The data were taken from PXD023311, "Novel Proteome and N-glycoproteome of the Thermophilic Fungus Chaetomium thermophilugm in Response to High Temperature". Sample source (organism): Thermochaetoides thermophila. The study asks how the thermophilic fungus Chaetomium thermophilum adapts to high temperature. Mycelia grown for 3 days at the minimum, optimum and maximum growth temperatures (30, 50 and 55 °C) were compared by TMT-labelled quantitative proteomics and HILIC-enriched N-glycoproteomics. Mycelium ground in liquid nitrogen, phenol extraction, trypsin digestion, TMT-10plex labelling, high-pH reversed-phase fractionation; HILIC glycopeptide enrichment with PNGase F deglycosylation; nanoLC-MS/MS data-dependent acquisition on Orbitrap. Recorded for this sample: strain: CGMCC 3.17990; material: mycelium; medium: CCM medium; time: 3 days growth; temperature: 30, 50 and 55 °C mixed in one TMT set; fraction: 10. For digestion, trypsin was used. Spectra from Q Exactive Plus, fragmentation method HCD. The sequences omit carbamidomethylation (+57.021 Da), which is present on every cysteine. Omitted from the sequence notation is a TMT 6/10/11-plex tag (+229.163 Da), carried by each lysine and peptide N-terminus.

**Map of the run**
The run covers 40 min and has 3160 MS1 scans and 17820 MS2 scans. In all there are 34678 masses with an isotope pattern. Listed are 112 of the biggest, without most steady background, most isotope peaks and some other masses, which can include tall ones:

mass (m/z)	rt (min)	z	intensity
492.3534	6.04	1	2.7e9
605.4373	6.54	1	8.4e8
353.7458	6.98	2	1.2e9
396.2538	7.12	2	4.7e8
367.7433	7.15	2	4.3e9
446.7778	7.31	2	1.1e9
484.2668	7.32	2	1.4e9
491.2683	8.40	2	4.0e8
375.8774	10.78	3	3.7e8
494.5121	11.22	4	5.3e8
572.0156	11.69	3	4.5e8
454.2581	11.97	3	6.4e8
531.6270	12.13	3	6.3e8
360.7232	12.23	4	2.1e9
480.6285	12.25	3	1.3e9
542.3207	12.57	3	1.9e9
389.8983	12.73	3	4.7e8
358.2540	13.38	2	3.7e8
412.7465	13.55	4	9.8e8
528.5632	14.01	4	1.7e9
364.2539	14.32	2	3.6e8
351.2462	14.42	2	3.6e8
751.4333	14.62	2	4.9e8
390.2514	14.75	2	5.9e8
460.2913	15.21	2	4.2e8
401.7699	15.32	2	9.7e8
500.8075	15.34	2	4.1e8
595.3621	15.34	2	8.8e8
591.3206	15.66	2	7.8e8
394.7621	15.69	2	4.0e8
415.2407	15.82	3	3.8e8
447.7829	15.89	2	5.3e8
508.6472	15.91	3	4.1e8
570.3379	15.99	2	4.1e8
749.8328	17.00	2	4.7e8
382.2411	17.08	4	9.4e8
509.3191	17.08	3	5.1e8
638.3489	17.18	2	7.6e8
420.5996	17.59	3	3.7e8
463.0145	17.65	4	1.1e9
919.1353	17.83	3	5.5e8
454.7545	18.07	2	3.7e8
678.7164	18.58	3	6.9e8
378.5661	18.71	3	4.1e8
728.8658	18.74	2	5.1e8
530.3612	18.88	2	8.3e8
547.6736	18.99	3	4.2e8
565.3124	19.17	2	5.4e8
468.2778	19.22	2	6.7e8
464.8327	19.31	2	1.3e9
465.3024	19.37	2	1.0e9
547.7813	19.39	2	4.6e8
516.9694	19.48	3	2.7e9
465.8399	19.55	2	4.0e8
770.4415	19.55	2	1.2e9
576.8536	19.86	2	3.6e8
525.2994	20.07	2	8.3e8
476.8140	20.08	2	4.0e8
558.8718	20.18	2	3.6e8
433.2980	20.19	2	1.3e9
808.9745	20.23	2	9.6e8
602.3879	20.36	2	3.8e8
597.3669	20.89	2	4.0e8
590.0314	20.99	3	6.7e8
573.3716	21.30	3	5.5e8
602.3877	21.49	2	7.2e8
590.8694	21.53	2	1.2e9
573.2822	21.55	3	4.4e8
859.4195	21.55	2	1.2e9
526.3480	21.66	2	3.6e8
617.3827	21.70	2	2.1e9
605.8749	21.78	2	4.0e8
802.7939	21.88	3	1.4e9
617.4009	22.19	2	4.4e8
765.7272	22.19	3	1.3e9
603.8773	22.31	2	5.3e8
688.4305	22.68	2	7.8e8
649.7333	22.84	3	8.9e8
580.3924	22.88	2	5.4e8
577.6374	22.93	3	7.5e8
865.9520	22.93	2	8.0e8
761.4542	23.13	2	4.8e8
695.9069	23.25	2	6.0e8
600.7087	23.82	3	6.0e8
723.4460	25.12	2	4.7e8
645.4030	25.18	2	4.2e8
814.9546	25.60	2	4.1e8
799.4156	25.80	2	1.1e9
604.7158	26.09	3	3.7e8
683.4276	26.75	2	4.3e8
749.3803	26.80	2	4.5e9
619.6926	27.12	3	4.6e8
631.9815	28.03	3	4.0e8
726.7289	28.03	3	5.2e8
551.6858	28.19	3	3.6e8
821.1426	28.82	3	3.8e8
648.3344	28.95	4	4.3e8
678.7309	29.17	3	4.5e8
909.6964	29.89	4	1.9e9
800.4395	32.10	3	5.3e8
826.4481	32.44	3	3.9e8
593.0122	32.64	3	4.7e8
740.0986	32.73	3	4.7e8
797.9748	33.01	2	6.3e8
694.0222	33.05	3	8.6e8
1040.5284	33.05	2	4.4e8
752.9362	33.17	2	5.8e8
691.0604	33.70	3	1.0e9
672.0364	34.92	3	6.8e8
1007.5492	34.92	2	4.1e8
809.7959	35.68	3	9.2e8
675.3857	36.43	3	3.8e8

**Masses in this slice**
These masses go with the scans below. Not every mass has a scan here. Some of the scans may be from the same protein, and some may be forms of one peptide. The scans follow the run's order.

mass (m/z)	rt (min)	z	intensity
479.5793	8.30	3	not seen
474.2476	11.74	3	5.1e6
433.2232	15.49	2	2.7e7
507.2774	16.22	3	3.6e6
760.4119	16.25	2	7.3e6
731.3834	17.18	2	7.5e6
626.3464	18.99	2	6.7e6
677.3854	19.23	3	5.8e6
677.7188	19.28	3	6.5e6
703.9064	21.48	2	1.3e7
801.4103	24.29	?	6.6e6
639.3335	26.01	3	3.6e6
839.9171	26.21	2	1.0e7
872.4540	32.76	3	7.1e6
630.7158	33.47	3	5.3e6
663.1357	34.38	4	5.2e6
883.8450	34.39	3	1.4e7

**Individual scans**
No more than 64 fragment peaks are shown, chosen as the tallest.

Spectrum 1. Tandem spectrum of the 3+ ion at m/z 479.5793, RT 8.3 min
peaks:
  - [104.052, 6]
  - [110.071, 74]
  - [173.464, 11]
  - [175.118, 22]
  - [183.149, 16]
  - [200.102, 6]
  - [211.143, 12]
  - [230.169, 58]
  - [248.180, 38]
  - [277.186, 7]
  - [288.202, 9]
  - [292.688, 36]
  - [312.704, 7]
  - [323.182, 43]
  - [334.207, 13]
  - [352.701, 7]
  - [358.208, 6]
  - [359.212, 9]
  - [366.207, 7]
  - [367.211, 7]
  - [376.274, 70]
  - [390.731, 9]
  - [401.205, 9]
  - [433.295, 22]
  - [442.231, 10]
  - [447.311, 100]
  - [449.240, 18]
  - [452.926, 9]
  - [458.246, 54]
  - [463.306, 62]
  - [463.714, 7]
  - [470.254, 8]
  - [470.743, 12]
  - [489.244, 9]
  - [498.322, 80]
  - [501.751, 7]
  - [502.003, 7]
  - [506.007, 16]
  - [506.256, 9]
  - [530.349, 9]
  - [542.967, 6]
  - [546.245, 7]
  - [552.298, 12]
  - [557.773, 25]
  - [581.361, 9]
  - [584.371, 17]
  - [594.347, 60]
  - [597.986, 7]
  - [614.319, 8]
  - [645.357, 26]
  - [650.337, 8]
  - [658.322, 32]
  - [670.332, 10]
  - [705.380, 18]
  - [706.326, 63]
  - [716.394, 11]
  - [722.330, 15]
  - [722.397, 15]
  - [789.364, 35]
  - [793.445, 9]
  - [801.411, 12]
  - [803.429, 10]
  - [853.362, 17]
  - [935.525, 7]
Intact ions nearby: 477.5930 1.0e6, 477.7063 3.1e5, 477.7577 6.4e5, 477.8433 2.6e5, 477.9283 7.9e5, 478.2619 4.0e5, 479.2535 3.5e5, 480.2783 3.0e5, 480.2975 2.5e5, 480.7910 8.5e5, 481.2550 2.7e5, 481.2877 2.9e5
Proposed peptides:
* EMTDM(ox)HAK (0.50)
* EM(ox)TDMHAK (0.50)
From: GTPase-activating protein for-like protein (CTHT_0033600, G0S5U0, Chaetomium thermophilum)
Annotated peaks for the leading candidate: 104.05 is Imm-M; 110.07 is Imm-H; 230.17 is cleaved tag; 292.69 is y3 2+; 334.21 is y4-CH4SO 2+; 359.21 is b1; 366.21 is y4 2+; 376.27 is y1; 447.31 is y2; 458.25 is prec-CH4SO 3+; 584.37 is y3; 706.33 is b4; 789.36 is b5-CH4SO; 853.36 is b5

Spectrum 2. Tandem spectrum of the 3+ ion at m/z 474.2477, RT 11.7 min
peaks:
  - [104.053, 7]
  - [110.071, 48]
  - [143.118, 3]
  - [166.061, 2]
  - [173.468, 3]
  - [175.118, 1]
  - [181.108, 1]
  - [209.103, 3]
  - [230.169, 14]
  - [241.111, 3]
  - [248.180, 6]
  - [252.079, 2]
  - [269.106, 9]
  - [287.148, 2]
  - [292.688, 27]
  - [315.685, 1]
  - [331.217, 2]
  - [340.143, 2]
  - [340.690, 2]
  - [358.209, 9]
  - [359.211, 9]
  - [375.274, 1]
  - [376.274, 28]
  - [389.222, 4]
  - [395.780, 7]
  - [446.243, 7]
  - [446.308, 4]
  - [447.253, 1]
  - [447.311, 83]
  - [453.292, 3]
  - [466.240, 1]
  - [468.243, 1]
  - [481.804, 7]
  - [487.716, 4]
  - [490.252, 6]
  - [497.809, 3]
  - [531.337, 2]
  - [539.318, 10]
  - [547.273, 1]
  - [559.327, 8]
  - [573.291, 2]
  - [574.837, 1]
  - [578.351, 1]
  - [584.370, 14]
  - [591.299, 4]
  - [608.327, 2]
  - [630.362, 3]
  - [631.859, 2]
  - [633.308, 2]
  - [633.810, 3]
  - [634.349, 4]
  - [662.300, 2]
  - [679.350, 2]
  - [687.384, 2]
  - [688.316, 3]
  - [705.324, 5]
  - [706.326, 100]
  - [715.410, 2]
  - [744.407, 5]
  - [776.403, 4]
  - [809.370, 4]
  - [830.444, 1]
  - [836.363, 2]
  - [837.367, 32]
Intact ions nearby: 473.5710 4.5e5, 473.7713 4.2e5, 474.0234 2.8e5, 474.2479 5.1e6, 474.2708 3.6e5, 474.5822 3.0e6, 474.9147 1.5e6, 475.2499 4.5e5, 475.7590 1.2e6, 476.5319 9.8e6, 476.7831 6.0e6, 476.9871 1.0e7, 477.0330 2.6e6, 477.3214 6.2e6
Proposed peptides:
* EMTDMHAK (0.99)
From: GTPase-activating protein for-like protein (CTHT_0033600, G0S5U0, Chaetomium thermophilum)
Annotated peaks: 104.05 is Imm-M; 110.07 is Imm-H; 181.11 is HA-CO internal; 209.10 is HA internal; 230.17 is cleaved tag; 241.11 is MH-CO internal; 269.11 is MH internal; 292.69 is y3 2+; 331.22 is a1; 340.14 is MHA internal; 358.21 is y4 2+; 359.21 is b1; 376.27 is y1; 447.31 is y2; 468.24 is prec-H2O 3+; 487.72 is b6 2+; 490.25 is b2; 573.29 is b3-H2O; 584.37 is y3; 591.30 is b3; 688.32 is b4-H2O; 706.33 is b4; 715.41 is y4; 809.37 is a5; 830.44 is y5; 837.37 is b5

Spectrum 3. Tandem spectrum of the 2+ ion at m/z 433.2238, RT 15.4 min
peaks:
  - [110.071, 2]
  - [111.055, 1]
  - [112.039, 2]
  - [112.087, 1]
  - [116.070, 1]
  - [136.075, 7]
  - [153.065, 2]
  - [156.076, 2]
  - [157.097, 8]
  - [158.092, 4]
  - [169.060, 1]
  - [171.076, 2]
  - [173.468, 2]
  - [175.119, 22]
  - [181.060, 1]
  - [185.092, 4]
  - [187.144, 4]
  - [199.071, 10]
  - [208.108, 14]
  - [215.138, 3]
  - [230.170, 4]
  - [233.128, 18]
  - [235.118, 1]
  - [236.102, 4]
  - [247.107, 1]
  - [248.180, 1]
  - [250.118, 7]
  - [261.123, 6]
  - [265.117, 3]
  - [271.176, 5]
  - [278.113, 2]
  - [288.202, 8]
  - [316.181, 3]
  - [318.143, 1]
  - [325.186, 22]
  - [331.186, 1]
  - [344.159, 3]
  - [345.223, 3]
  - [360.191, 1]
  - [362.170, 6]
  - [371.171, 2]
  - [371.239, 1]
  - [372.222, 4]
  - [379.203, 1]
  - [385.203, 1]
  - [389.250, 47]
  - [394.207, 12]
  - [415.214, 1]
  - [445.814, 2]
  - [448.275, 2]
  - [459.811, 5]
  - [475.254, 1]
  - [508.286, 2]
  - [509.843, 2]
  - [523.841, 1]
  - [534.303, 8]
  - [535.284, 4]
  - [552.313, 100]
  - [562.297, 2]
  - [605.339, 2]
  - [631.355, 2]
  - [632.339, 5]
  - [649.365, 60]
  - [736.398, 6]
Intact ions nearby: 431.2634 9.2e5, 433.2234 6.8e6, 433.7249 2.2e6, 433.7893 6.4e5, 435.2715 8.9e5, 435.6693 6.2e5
Proposed peptides: unidentified

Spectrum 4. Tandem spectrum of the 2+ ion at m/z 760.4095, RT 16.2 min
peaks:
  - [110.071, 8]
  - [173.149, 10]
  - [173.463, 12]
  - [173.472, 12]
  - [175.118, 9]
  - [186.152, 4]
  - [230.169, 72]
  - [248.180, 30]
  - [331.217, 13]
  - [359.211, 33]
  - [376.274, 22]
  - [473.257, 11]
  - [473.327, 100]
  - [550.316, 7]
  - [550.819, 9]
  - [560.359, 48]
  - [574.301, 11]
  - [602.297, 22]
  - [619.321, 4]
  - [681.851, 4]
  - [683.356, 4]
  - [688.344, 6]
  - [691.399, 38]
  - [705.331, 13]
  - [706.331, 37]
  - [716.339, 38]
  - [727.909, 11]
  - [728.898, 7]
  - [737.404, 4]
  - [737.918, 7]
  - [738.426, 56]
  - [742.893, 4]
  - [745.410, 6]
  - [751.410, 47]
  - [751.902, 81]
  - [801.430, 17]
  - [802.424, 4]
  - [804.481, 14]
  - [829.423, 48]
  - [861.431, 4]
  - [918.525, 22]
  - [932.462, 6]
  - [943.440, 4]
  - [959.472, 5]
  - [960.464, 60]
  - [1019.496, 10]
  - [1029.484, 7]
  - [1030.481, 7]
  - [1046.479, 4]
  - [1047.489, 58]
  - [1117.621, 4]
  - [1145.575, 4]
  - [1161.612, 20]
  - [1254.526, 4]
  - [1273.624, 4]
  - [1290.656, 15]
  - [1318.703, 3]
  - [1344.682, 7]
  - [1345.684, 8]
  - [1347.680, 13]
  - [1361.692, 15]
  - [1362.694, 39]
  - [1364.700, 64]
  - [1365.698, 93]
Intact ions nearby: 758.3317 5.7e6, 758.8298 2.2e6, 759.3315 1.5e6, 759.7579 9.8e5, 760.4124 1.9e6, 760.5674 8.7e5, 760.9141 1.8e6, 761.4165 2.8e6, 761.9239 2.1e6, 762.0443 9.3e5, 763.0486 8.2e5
Proposed peptides:
* ENENLMSPK (0.99)
From: GTPase-activating protein for-like protein (CTHT_0033600, G0S5U0, Chaetomium thermophilum)
Annotated peaks: 230.17 is cleaved tag; 331.22 is a1; 359.21 is b1; 376.27 is y1; 473.26 is b2; 473.33 is y2; 560.36 is y3; 574.30 is a3; 602.30 is b3; 688.34 is a4; 691.40 is y4; 716.34 is b4; 751.41 is prec-H2O 2+; 751.90 is prec-NH3 2+; 801.43 is a5; 804.48 is y5; 829.42 is b5; 918.53 is y6; 932.46 is a6; 943.44 is b6-NH3; 960.46 is b6; 1019.50 is a7; 1029.48 is b7-H2O; 1030.48 is b7-H2O isotope; 1047.49 is b7; 1161.61 is y8

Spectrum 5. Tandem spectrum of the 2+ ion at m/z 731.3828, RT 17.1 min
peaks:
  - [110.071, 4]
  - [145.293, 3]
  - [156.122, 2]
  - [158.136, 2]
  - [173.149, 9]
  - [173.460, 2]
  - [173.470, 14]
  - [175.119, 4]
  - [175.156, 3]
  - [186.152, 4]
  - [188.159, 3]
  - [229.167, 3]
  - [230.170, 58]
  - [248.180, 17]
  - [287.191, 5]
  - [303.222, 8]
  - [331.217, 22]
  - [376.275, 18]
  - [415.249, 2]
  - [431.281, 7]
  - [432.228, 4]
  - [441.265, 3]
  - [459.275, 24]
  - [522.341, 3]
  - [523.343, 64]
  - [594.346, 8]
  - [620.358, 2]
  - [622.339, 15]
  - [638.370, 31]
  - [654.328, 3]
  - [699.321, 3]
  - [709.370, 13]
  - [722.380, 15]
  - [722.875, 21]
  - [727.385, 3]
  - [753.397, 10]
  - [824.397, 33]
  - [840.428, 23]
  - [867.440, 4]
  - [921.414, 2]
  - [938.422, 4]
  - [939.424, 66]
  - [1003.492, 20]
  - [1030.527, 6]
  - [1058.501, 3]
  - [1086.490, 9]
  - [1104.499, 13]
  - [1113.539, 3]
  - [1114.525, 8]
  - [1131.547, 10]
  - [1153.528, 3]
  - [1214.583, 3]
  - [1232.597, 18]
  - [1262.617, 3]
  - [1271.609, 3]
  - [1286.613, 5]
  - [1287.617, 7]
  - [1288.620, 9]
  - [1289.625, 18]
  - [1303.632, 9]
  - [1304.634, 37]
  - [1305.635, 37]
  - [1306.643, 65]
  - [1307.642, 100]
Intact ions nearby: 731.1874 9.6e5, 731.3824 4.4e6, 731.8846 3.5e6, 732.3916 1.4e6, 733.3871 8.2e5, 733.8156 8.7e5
Proposed peptides:
* TQYSDDFK (0.99)
From: GTPase-activating protein for-like protein (CTHT_0033600, G0S5U0, Chaetomium thermophilum)
Annotated peaks: 230.17 is cleaved tag; 303.22 is a1; 331.22 is b1; 376.28 is y1; 431.28 is a2; 441.27 is b2-H2O; 459.28 is b2; 523.34 is y2; 594.35 is a3; 620.36 is y3-H2O; 622.34 is b3; 638.37 is y3; 709.37 is b4; 722.38 is prec-H2O 2+; 722.88 is prec-NH3 2+; 753.40 is y4; 824.40 is b5; 840.43 is y5; 921.41 is b6-H2O; 939.42 is b6; 1003.49 is y6; 1058.50 is a7; 1086.49 is b7; 1113.54 is y7-H2O; 1114.53 is y7-NH3; 1131.55 is y7

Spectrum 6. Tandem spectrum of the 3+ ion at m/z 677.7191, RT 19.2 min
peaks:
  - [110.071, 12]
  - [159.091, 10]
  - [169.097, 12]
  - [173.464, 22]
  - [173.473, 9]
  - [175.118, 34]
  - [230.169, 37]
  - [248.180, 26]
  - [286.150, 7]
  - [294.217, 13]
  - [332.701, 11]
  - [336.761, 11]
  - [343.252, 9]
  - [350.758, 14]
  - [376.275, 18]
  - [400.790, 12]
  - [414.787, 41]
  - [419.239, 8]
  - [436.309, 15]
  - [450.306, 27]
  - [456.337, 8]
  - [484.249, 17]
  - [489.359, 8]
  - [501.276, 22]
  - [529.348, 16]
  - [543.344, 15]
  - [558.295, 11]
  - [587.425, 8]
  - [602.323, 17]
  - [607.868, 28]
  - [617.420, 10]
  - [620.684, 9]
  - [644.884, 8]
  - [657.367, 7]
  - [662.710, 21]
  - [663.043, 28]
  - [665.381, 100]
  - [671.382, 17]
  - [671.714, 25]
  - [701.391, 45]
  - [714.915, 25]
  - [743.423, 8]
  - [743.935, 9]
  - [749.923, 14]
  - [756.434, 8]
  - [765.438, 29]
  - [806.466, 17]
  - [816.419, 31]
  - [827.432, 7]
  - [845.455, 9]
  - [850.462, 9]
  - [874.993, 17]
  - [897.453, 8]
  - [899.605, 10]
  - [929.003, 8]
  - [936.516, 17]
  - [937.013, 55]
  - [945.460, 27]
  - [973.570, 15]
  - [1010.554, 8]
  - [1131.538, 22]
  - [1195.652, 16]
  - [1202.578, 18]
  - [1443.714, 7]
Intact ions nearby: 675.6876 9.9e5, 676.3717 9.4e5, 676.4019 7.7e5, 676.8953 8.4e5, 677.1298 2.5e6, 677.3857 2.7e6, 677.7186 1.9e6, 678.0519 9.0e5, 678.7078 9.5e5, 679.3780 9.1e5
Proposed peptides:
* KIQAWEDVTPTQR via the M+1 peak (0.99)
From: SNAP receptor-like protein (CTHT_0015850, G0S236, Chaetomium thermophilum)
Annotated peaks: 159.09 is Imm-W; 175.12 is y1; 230.17 is cleaved tag; 286.15 is y2-NH3; 294.22 is b1 2+; 350.76 is b2 2+; 414.79 is b3 2+; 450.31 is b4 2+; 484.25 is y4-NH3; 501.28 is y4; 543.34 is b5 2+; 587.43 is b1; 602.32 is y5; 607.87 is b6 2+; 665.38 is b7 2+; 671.38 is prec-H2O 3+; 671.71 is prec-NH3 3+; 701.39 is y6; 714.92 is b8 2+; 756.43 is b9-H2O 2+; 765.44 is b9 2+; 816.42 is y7; 899.61 is b4; 945.46 is y8; 1131.54 is y9; 1202.58 is y10; 1443.71 is y12

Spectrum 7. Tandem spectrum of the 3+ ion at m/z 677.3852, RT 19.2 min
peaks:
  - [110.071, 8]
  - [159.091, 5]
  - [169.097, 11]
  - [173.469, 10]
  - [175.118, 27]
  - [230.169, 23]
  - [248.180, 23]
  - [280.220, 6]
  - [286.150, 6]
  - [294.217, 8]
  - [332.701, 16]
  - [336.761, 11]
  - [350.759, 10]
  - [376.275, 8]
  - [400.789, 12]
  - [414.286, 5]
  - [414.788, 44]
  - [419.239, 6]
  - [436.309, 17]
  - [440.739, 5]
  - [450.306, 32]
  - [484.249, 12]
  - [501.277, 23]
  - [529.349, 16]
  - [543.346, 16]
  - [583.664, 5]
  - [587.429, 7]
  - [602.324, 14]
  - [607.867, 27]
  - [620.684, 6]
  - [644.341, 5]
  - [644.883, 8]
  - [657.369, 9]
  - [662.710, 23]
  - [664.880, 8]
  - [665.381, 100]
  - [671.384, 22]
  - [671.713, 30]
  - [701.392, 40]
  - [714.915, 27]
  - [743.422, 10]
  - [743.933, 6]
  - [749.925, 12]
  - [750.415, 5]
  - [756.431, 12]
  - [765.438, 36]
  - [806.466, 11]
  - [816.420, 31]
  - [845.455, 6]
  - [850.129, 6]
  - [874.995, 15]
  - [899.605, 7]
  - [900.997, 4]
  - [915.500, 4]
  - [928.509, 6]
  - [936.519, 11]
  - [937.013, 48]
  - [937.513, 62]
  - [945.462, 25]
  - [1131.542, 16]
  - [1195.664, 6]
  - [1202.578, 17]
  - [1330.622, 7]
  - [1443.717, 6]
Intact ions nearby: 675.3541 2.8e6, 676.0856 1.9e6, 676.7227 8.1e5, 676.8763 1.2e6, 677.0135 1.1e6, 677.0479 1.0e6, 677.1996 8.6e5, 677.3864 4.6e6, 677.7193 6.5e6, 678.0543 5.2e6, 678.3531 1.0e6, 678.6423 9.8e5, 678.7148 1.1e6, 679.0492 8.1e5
Proposed peptides:
* KIQAWEDVTPTQR (0.99)
From: SNAP receptor-like protein (CTHT_0015850, G0S236, Chaetomium thermophilum)
Annotated peaks: 159.09 is Imm-W; 175.12 is y1; 230.17 is cleaved tag; 286.15 is y2-NH3; 294.22 is b1 2+; 350.76 is b2 2+; 414.79 is b3 2+; 450.31 is b4 2+; 484.25 is y4-NH3; 501.28 is y4; 543.35 is b5 2+; 587.43 is b1; 602.32 is y5; 607.87 is b6 2+; 665.38 is b7 2+; 671.38 is prec-H2O 3+; 671.71 is prec-NH3 3+; 701.39 is y6; 714.92 is b8 2+; 756.43 is b9-H2O 2+; 765.44 is b9 2+; 816.42 is y7; 899.61 is b4; 928.51 is b12 2+; 945.46 is y8; 1131.54 is y9; 1202.58 is y10; 1443.72 is y12

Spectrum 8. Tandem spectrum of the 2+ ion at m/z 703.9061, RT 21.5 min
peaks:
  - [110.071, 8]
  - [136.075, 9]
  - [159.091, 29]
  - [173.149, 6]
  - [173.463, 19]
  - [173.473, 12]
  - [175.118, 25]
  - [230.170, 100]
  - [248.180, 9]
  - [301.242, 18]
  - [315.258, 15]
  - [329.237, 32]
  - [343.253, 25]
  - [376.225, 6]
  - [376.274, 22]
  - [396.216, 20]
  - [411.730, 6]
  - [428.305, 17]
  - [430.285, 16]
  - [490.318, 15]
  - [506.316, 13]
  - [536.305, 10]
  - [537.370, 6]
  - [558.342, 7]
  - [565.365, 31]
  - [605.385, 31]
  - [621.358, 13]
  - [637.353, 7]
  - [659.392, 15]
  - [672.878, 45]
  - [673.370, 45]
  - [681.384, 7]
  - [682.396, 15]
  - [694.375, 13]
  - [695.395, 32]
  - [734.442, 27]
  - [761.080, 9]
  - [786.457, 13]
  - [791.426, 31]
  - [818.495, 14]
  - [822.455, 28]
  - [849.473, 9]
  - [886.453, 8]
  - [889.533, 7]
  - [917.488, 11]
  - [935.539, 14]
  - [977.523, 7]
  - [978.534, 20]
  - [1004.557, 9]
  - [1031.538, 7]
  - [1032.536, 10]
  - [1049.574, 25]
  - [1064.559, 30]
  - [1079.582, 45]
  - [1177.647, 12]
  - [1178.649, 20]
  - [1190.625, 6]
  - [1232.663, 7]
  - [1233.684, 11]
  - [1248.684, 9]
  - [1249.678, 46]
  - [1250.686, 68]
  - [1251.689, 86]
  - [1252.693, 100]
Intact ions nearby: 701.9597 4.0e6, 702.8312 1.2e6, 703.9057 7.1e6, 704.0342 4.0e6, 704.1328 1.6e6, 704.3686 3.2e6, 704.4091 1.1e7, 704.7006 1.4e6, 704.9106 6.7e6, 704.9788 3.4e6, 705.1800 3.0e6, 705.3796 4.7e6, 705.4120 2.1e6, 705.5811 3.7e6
Proposed peptides:
* LSQDLMNK (0.99)
From: SNAP receptor-like protein (CTHT_0015850, G0S236, Chaetomium thermophilum)
Annotated peaks: 230.17 is cleaved tag; 315.26 is a1; 343.25 is b1; 376.27 is y1; 430.29 is b2; 490.32 is y2; 558.34 is b3; 621.36 is y3; 673.37 is b4; 695.40 is prec-NH3 2+; 734.44 is y4; 786.46 is b5; 849.47 is y5; 917.49 is b6; 977.52 is y6; 1031.54 is b7; 1064.56 is y7

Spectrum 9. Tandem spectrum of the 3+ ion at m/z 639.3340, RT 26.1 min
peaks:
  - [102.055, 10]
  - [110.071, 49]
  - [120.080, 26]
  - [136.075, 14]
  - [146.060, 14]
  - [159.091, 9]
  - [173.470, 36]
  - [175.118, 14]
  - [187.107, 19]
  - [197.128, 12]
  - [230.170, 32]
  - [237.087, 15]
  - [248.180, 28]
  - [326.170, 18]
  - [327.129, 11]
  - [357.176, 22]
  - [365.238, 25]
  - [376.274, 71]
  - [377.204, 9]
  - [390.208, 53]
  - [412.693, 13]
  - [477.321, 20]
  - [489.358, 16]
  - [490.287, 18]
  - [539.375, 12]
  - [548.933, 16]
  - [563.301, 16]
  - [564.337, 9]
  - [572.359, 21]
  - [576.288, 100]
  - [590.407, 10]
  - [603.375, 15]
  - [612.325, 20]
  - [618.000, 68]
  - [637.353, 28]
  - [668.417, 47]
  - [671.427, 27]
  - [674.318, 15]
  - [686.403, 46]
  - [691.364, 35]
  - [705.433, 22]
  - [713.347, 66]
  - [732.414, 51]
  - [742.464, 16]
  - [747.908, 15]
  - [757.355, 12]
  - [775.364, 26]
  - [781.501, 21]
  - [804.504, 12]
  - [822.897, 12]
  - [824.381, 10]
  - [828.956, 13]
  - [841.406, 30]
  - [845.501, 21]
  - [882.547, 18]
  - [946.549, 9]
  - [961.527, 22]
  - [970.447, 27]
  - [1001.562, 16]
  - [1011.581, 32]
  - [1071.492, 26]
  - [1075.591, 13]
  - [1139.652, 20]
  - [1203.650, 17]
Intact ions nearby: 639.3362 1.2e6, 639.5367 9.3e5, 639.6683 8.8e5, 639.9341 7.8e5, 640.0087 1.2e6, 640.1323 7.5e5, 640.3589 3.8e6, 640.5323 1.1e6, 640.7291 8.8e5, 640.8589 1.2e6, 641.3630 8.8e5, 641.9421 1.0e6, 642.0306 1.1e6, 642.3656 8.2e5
Proposed peptides:
* M(ox)LLELTEQHWGTGR (0.99)
From: MYND-type domain-containing protein (CTHT_0018760, G0S2W8, Chaetomium thermophilum)
Annotated peaks: 102.06 is Imm-E; 110.07 is Imm-H; 159.09 is Imm-W; 175.12 is y1; 230.17 is cleaved tag; 357.18 is y6 2+; 377.20 is b1; 390.21 is y4; 412.69 is y7-NH3 2+; 490.29 is b2; 539.38 is b3-CH4SO; 576.29 is y5; 603.38 is b3; 618.00 is prec-CH4SO 3+; 668.42 is b4-CH4SO; 713.35 is y6; 732.41 is b4; 781.50 is b5-CH4SO; 824.38 is y7-NH3; 841.41 is y7; 845.50 is b5; 882.55 is b6-CH4SO; 946.55 is b6; 970.45 is y8; 1071.49 is y9; 1075.59 is b7; 1139.65 is b8-CH4SO; 1203.65 is b8

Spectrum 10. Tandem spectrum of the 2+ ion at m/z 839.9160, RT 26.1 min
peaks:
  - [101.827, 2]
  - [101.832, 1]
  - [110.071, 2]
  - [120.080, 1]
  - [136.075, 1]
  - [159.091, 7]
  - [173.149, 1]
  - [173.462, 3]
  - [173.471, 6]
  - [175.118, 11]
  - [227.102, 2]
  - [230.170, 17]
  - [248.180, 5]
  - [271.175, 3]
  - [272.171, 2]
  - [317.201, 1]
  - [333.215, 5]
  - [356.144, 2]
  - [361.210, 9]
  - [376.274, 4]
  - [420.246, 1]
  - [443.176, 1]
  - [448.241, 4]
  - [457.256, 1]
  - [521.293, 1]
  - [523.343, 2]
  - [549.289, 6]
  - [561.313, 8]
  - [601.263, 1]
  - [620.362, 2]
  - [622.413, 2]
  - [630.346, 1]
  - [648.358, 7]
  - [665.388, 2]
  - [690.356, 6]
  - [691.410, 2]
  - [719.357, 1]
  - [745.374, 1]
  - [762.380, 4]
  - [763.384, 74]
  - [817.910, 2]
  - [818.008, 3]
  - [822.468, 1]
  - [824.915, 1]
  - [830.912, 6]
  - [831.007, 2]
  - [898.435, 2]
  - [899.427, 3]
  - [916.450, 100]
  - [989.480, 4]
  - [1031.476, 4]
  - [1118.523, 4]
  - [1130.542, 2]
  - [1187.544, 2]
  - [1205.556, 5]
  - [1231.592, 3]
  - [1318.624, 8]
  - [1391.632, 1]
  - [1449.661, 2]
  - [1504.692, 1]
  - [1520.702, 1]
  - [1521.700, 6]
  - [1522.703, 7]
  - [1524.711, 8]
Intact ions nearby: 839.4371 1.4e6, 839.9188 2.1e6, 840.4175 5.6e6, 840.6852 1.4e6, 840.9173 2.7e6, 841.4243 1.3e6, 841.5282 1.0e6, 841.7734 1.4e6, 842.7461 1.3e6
Proposed peptides:
* MSTVDPEESWLR (0.99)
From: Chitin synthase (CTHT_0051660, G0SDG1, Chaetomium thermophilum)
Annotated peaks: 159.09 is Imm-W; 175.12 is y1; 227.10 is PE internal; 230.17 is cleaved tag; 271.18 is y2-NH3; 333.22 is a1; 356.14 is PEE internal; 361.21 is b1; 420.25 is a2; 443.18 is PEES internal; 448.24 is b2; 457.26 is y3-NH3; 521.29 is a3; 549.29 is b3; 561.31 is y4; 620.36 is a4; 630.35 is b4-H2O; 648.36 is b4; 690.36 is y5; 745.37 is b5-H2O; 763.38 is b5; 830.91 is prec-H2O 2+; 898.44 is y7-H2O; 899.43 is y7-NH3; 916.45 is y7; 989.48 is b7; 1031.48 is y8; 1118.52 is b8; 1130.54 is y9; 1187.54 is b9-H2O; 1205.56 is b9; 1231.59 is y10; 1318.62 is y11; 1391.63 is b10

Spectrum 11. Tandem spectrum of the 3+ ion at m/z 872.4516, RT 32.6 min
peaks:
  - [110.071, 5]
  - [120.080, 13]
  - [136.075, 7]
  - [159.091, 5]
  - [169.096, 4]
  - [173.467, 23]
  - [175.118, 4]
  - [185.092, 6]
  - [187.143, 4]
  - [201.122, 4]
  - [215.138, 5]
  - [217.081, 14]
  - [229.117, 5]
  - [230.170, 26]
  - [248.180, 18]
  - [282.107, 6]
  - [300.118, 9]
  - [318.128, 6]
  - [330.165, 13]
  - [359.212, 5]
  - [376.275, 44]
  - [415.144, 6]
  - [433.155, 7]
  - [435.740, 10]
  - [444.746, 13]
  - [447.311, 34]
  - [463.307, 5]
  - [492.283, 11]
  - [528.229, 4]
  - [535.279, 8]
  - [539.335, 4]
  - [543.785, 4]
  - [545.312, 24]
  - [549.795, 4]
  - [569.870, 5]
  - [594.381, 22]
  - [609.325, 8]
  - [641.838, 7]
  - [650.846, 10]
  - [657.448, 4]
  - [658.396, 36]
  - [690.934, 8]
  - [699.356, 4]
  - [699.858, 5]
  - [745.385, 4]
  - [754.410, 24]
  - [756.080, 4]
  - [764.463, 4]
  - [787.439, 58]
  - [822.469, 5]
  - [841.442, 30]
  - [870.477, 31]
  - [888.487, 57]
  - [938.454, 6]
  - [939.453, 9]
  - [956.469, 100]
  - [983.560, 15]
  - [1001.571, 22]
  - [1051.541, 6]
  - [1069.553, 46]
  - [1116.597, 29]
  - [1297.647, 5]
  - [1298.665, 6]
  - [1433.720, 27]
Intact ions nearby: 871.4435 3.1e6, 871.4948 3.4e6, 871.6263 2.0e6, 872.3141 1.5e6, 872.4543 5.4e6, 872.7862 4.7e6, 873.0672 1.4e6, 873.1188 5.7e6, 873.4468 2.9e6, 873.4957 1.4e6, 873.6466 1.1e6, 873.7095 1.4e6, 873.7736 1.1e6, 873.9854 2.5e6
Proposed peptides:
* ESVLETIDTTDIIN(deam)SCFAK (0.99)
From: Uncharacterized protein (CTHT_0018540, G0S2U7, Chaetomium thermophilum)
Annotated peaks: 120.08 is Imm-F; 187.14 is TI-CO internal; 201.12 is ID-CO internal; 215.14 is TI internal; 217.08 is DT internal; 229.12 is ID internal; 230.17 is cleaved tag; 300.12 is DTT-H2O internal; 318.13 is DTT internal; 330.17 is TID internal; 359.21 is b1; 376.28 is y1; 433.16 is DTTD internal; 447.31 is y2; 535.28 is y7 2+; 545.31 is b3; 594.38 is y3; 658.40 is b4; 699.86 is y10 2+; 754.41 is y4; 787.44 is b5; 841.44 is y5; 870.48 is b6-H2O; 888.49 is b6; 938.45 is y6-H2O; 956.47 is y6; 983.56 is b7-H2O; 1001.57 is b7; 1051.54 is y7-H2O; 1069.55 is y7; 1116.60 is b8; 1433.72 is b11

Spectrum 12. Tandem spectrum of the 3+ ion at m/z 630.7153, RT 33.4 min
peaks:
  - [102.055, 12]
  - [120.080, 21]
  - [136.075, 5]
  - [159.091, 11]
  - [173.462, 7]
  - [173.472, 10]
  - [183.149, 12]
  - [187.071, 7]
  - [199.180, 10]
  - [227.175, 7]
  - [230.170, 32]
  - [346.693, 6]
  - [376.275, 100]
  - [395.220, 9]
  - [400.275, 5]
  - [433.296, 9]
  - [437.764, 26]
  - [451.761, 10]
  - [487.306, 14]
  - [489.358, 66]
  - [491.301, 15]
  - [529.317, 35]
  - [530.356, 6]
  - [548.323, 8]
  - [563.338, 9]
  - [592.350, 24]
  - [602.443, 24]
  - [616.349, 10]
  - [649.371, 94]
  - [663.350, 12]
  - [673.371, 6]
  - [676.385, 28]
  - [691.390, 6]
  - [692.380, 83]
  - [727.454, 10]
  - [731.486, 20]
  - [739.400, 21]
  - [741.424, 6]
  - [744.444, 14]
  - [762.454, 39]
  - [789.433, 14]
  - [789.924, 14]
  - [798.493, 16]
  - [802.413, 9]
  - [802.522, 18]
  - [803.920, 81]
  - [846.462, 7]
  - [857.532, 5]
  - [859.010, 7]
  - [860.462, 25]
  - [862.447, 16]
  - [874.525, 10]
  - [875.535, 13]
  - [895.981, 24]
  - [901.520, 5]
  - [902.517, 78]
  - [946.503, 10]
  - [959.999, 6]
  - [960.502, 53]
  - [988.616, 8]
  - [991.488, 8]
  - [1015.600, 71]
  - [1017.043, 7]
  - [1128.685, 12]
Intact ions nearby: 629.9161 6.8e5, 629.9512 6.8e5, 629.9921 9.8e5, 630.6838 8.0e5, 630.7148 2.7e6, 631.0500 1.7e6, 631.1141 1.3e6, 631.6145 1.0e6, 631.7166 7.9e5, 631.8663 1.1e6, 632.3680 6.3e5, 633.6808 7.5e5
Proposed peptides: no confident match

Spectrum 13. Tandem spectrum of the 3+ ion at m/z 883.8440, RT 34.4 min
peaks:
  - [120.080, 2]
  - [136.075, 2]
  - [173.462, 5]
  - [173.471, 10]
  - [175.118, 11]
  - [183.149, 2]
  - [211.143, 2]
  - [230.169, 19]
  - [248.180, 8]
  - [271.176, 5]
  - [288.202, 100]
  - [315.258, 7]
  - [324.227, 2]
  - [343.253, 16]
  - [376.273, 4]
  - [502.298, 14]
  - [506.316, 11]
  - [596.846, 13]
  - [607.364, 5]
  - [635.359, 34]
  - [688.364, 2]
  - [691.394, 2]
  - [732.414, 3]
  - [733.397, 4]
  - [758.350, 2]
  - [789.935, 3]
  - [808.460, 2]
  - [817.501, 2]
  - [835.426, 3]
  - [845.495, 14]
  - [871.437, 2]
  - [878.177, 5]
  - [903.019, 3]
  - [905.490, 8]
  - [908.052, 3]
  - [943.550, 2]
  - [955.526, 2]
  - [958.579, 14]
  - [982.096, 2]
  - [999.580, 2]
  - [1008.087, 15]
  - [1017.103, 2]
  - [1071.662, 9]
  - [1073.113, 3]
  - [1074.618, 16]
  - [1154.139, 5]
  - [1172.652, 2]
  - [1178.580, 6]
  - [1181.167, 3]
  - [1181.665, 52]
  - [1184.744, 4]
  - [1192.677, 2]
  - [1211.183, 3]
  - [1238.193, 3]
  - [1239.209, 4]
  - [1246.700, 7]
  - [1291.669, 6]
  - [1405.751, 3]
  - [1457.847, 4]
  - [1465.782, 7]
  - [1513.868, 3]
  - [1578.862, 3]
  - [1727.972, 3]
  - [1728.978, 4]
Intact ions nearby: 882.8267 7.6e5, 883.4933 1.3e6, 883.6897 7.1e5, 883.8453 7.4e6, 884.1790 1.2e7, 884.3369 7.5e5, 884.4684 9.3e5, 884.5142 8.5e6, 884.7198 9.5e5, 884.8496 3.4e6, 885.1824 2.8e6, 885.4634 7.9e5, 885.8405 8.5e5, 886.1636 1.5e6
Proposed peptides:
* LYEPILILGTDKFADVDIR (0.99)
From: 40S ribosomal protein S16-like protein (CTHT_0054540, G0SBR7, Chaetomium thermophilum)
Annotated peaks: 120.08 is Imm-F; 136.08 is Imm-Y; 175.12 is y1; 183.15 is PI-CO internal; 211.14 is PI internal; 230.17 is cleaved tag; 271.18 is y2-NH3; 288.20 is y2; 315.26 is a1; 324.23 is PIL internal; 343.25 is b1; 502.30 is y4; 506.32 is b2; 596.85 is y8 2+; 607.36 is a3; 635.36 is b3; 688.36 is y6; 691.39 is DKFA internal; 732.41 is b4; 733.40 is y11 2+; 789.94 is y12 2+; 817.50 is a5; 835.43 is y7; 845.50 is b5; 903.02 is y14 2+; 908.05 is b12 2+; 958.58 is b6; 999.58 is y16-NH3 2+; 1008.09 is y16 2+; 1017.10 is b14 2+; 1071.66 is b7; 1074.62 is b15 2+; 1154.14 is y18 2+; 1172.65 is b17-H2O 2+; 1181.67 is b17 2+; 1184.74 is b8; 1192.68 is y8; 1457.85 is b11; 1465.78 is y11; 1578.86 is y12

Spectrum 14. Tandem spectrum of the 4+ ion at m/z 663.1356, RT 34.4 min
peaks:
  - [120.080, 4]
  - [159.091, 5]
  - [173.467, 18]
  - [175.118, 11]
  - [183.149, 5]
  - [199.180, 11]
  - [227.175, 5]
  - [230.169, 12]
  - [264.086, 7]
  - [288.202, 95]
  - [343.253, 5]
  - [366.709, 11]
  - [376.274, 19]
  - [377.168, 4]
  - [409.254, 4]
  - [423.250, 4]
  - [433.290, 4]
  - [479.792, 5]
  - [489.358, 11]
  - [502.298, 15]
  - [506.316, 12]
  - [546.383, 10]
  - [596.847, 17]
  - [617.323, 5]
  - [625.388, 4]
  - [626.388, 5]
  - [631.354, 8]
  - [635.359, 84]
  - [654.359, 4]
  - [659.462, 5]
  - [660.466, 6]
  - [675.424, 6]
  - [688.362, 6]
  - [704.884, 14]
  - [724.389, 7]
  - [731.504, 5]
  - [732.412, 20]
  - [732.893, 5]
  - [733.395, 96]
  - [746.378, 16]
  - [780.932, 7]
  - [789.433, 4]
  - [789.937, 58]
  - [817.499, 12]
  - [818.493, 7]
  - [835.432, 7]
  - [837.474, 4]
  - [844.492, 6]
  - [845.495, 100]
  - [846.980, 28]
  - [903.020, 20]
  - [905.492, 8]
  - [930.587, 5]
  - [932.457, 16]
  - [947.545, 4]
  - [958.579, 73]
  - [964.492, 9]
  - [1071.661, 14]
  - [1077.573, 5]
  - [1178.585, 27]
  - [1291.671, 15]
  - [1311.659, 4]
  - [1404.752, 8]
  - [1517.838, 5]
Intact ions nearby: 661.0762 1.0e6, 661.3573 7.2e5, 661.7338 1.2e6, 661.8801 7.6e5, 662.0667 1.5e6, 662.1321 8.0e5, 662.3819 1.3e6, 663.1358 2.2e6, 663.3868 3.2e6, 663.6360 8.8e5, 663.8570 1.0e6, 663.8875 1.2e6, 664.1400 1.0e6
The same neutral mass as scan 13, in a different charge state and at about the same time. Shared peaks include that scan's y2, y4, y6, y7, y8 2+, y11 2+, y12 2+ and y14 2+.
Proposed peptides:
* LYEPILILGTDKFADVDIR (0.99)
From: 40S ribosomal protein S16-like protein (CTHT_0054540, G0SBR7, Chaetomium thermophilum)
Annotated peaks: 120.08 is Imm-F; 175.12 is y1; 199.18 is IL-CO internal; 227.18 is IL internal; 230.17 is cleaved tag; 288.20 is y2; 343.25 is b1; 502.30 is y4; 506.32 is b2; 596.85 is y8 2+; 617.32 is y5; 635.36 is b3; 654.36 is y9 2+; 688.36 is y6; 704.88 is y10 2+; 724.39 is y11-H2O 2+; 732.41 is b4; 733.40 is y11 2+; 780.93 is y12-H2O 2+; 789.94 is y12 2+; 817.50 is a5; 835.43 is y7; 837.47 is y13-H2O 2+; 845.50 is b5; 903.02 is y14 2+; 930.59 is a6; 958.58 is b6; 1071.66 is b7

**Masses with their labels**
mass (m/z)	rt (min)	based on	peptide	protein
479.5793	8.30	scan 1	EMTDM(ox)HAK (site uncertain)	GTPase-activating protein for-like protein (G0S5U0)
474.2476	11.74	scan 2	EMTDMHAK	GTPase-activating protein for-like protein (G0S5U0)
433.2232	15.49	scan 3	no label	-
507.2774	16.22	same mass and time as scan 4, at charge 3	ENENLMSPK	GTPase-activating protein for-like protein (G0S5U0)
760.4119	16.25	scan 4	ENENLMSPK	GTPase-activating protein for-like protein (G0S5U0)
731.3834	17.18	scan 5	TQYSDDFK	GTPase-activating protein for-like protein (G0S5U0)
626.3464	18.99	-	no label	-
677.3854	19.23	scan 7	KIQAWEDVTPTQR	SNAP receptor-like protein (G0S236)
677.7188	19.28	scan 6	KIQAWEDVTPTQR via the M+1 peak	SNAP receptor-like protein (G0S236)
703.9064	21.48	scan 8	LSQDLMNK	SNAP receptor-like protein (G0S236)
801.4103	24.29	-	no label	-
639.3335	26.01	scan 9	M(ox)LLELTEQHWGTGR	MYND-type domain-containing protein (G0S2W8)
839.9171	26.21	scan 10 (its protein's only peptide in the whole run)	MSTVDPEESWLR	Chitin synthase (G0SDG1) (rests on one peptide)
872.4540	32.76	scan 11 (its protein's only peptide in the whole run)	ESVLETIDTTDIIN(deam)SCFAK	Uncharacterized protein (G0S2U7) (rests on one peptide)
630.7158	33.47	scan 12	no label	-
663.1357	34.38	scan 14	LYEPILILGTDKFADVDIR	40S ribosomal protein S16-like protein (G0SBR7)
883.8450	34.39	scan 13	LYEPILILGTDKFADVDIR	40S ribosomal protein S16-like protein (G0SBR7)

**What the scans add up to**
- Scans 1, 2, 4 and 5: 3 peptides of GTPase-activating protein for-like protein (CTHT_0033600, G0S5U0, Chaetomium thermophilum). These scans cover residues 355-362, 1025-1033 and 1052-1059 of its 1077 residues.
- Scans 6, 7 and 8: 2 peptides of SNAP receptor-like protein (CTHT_0015850, G0S236, Chaetomium thermophilum). These scans cover residues 32-39 and 90-102 of its 273 residues.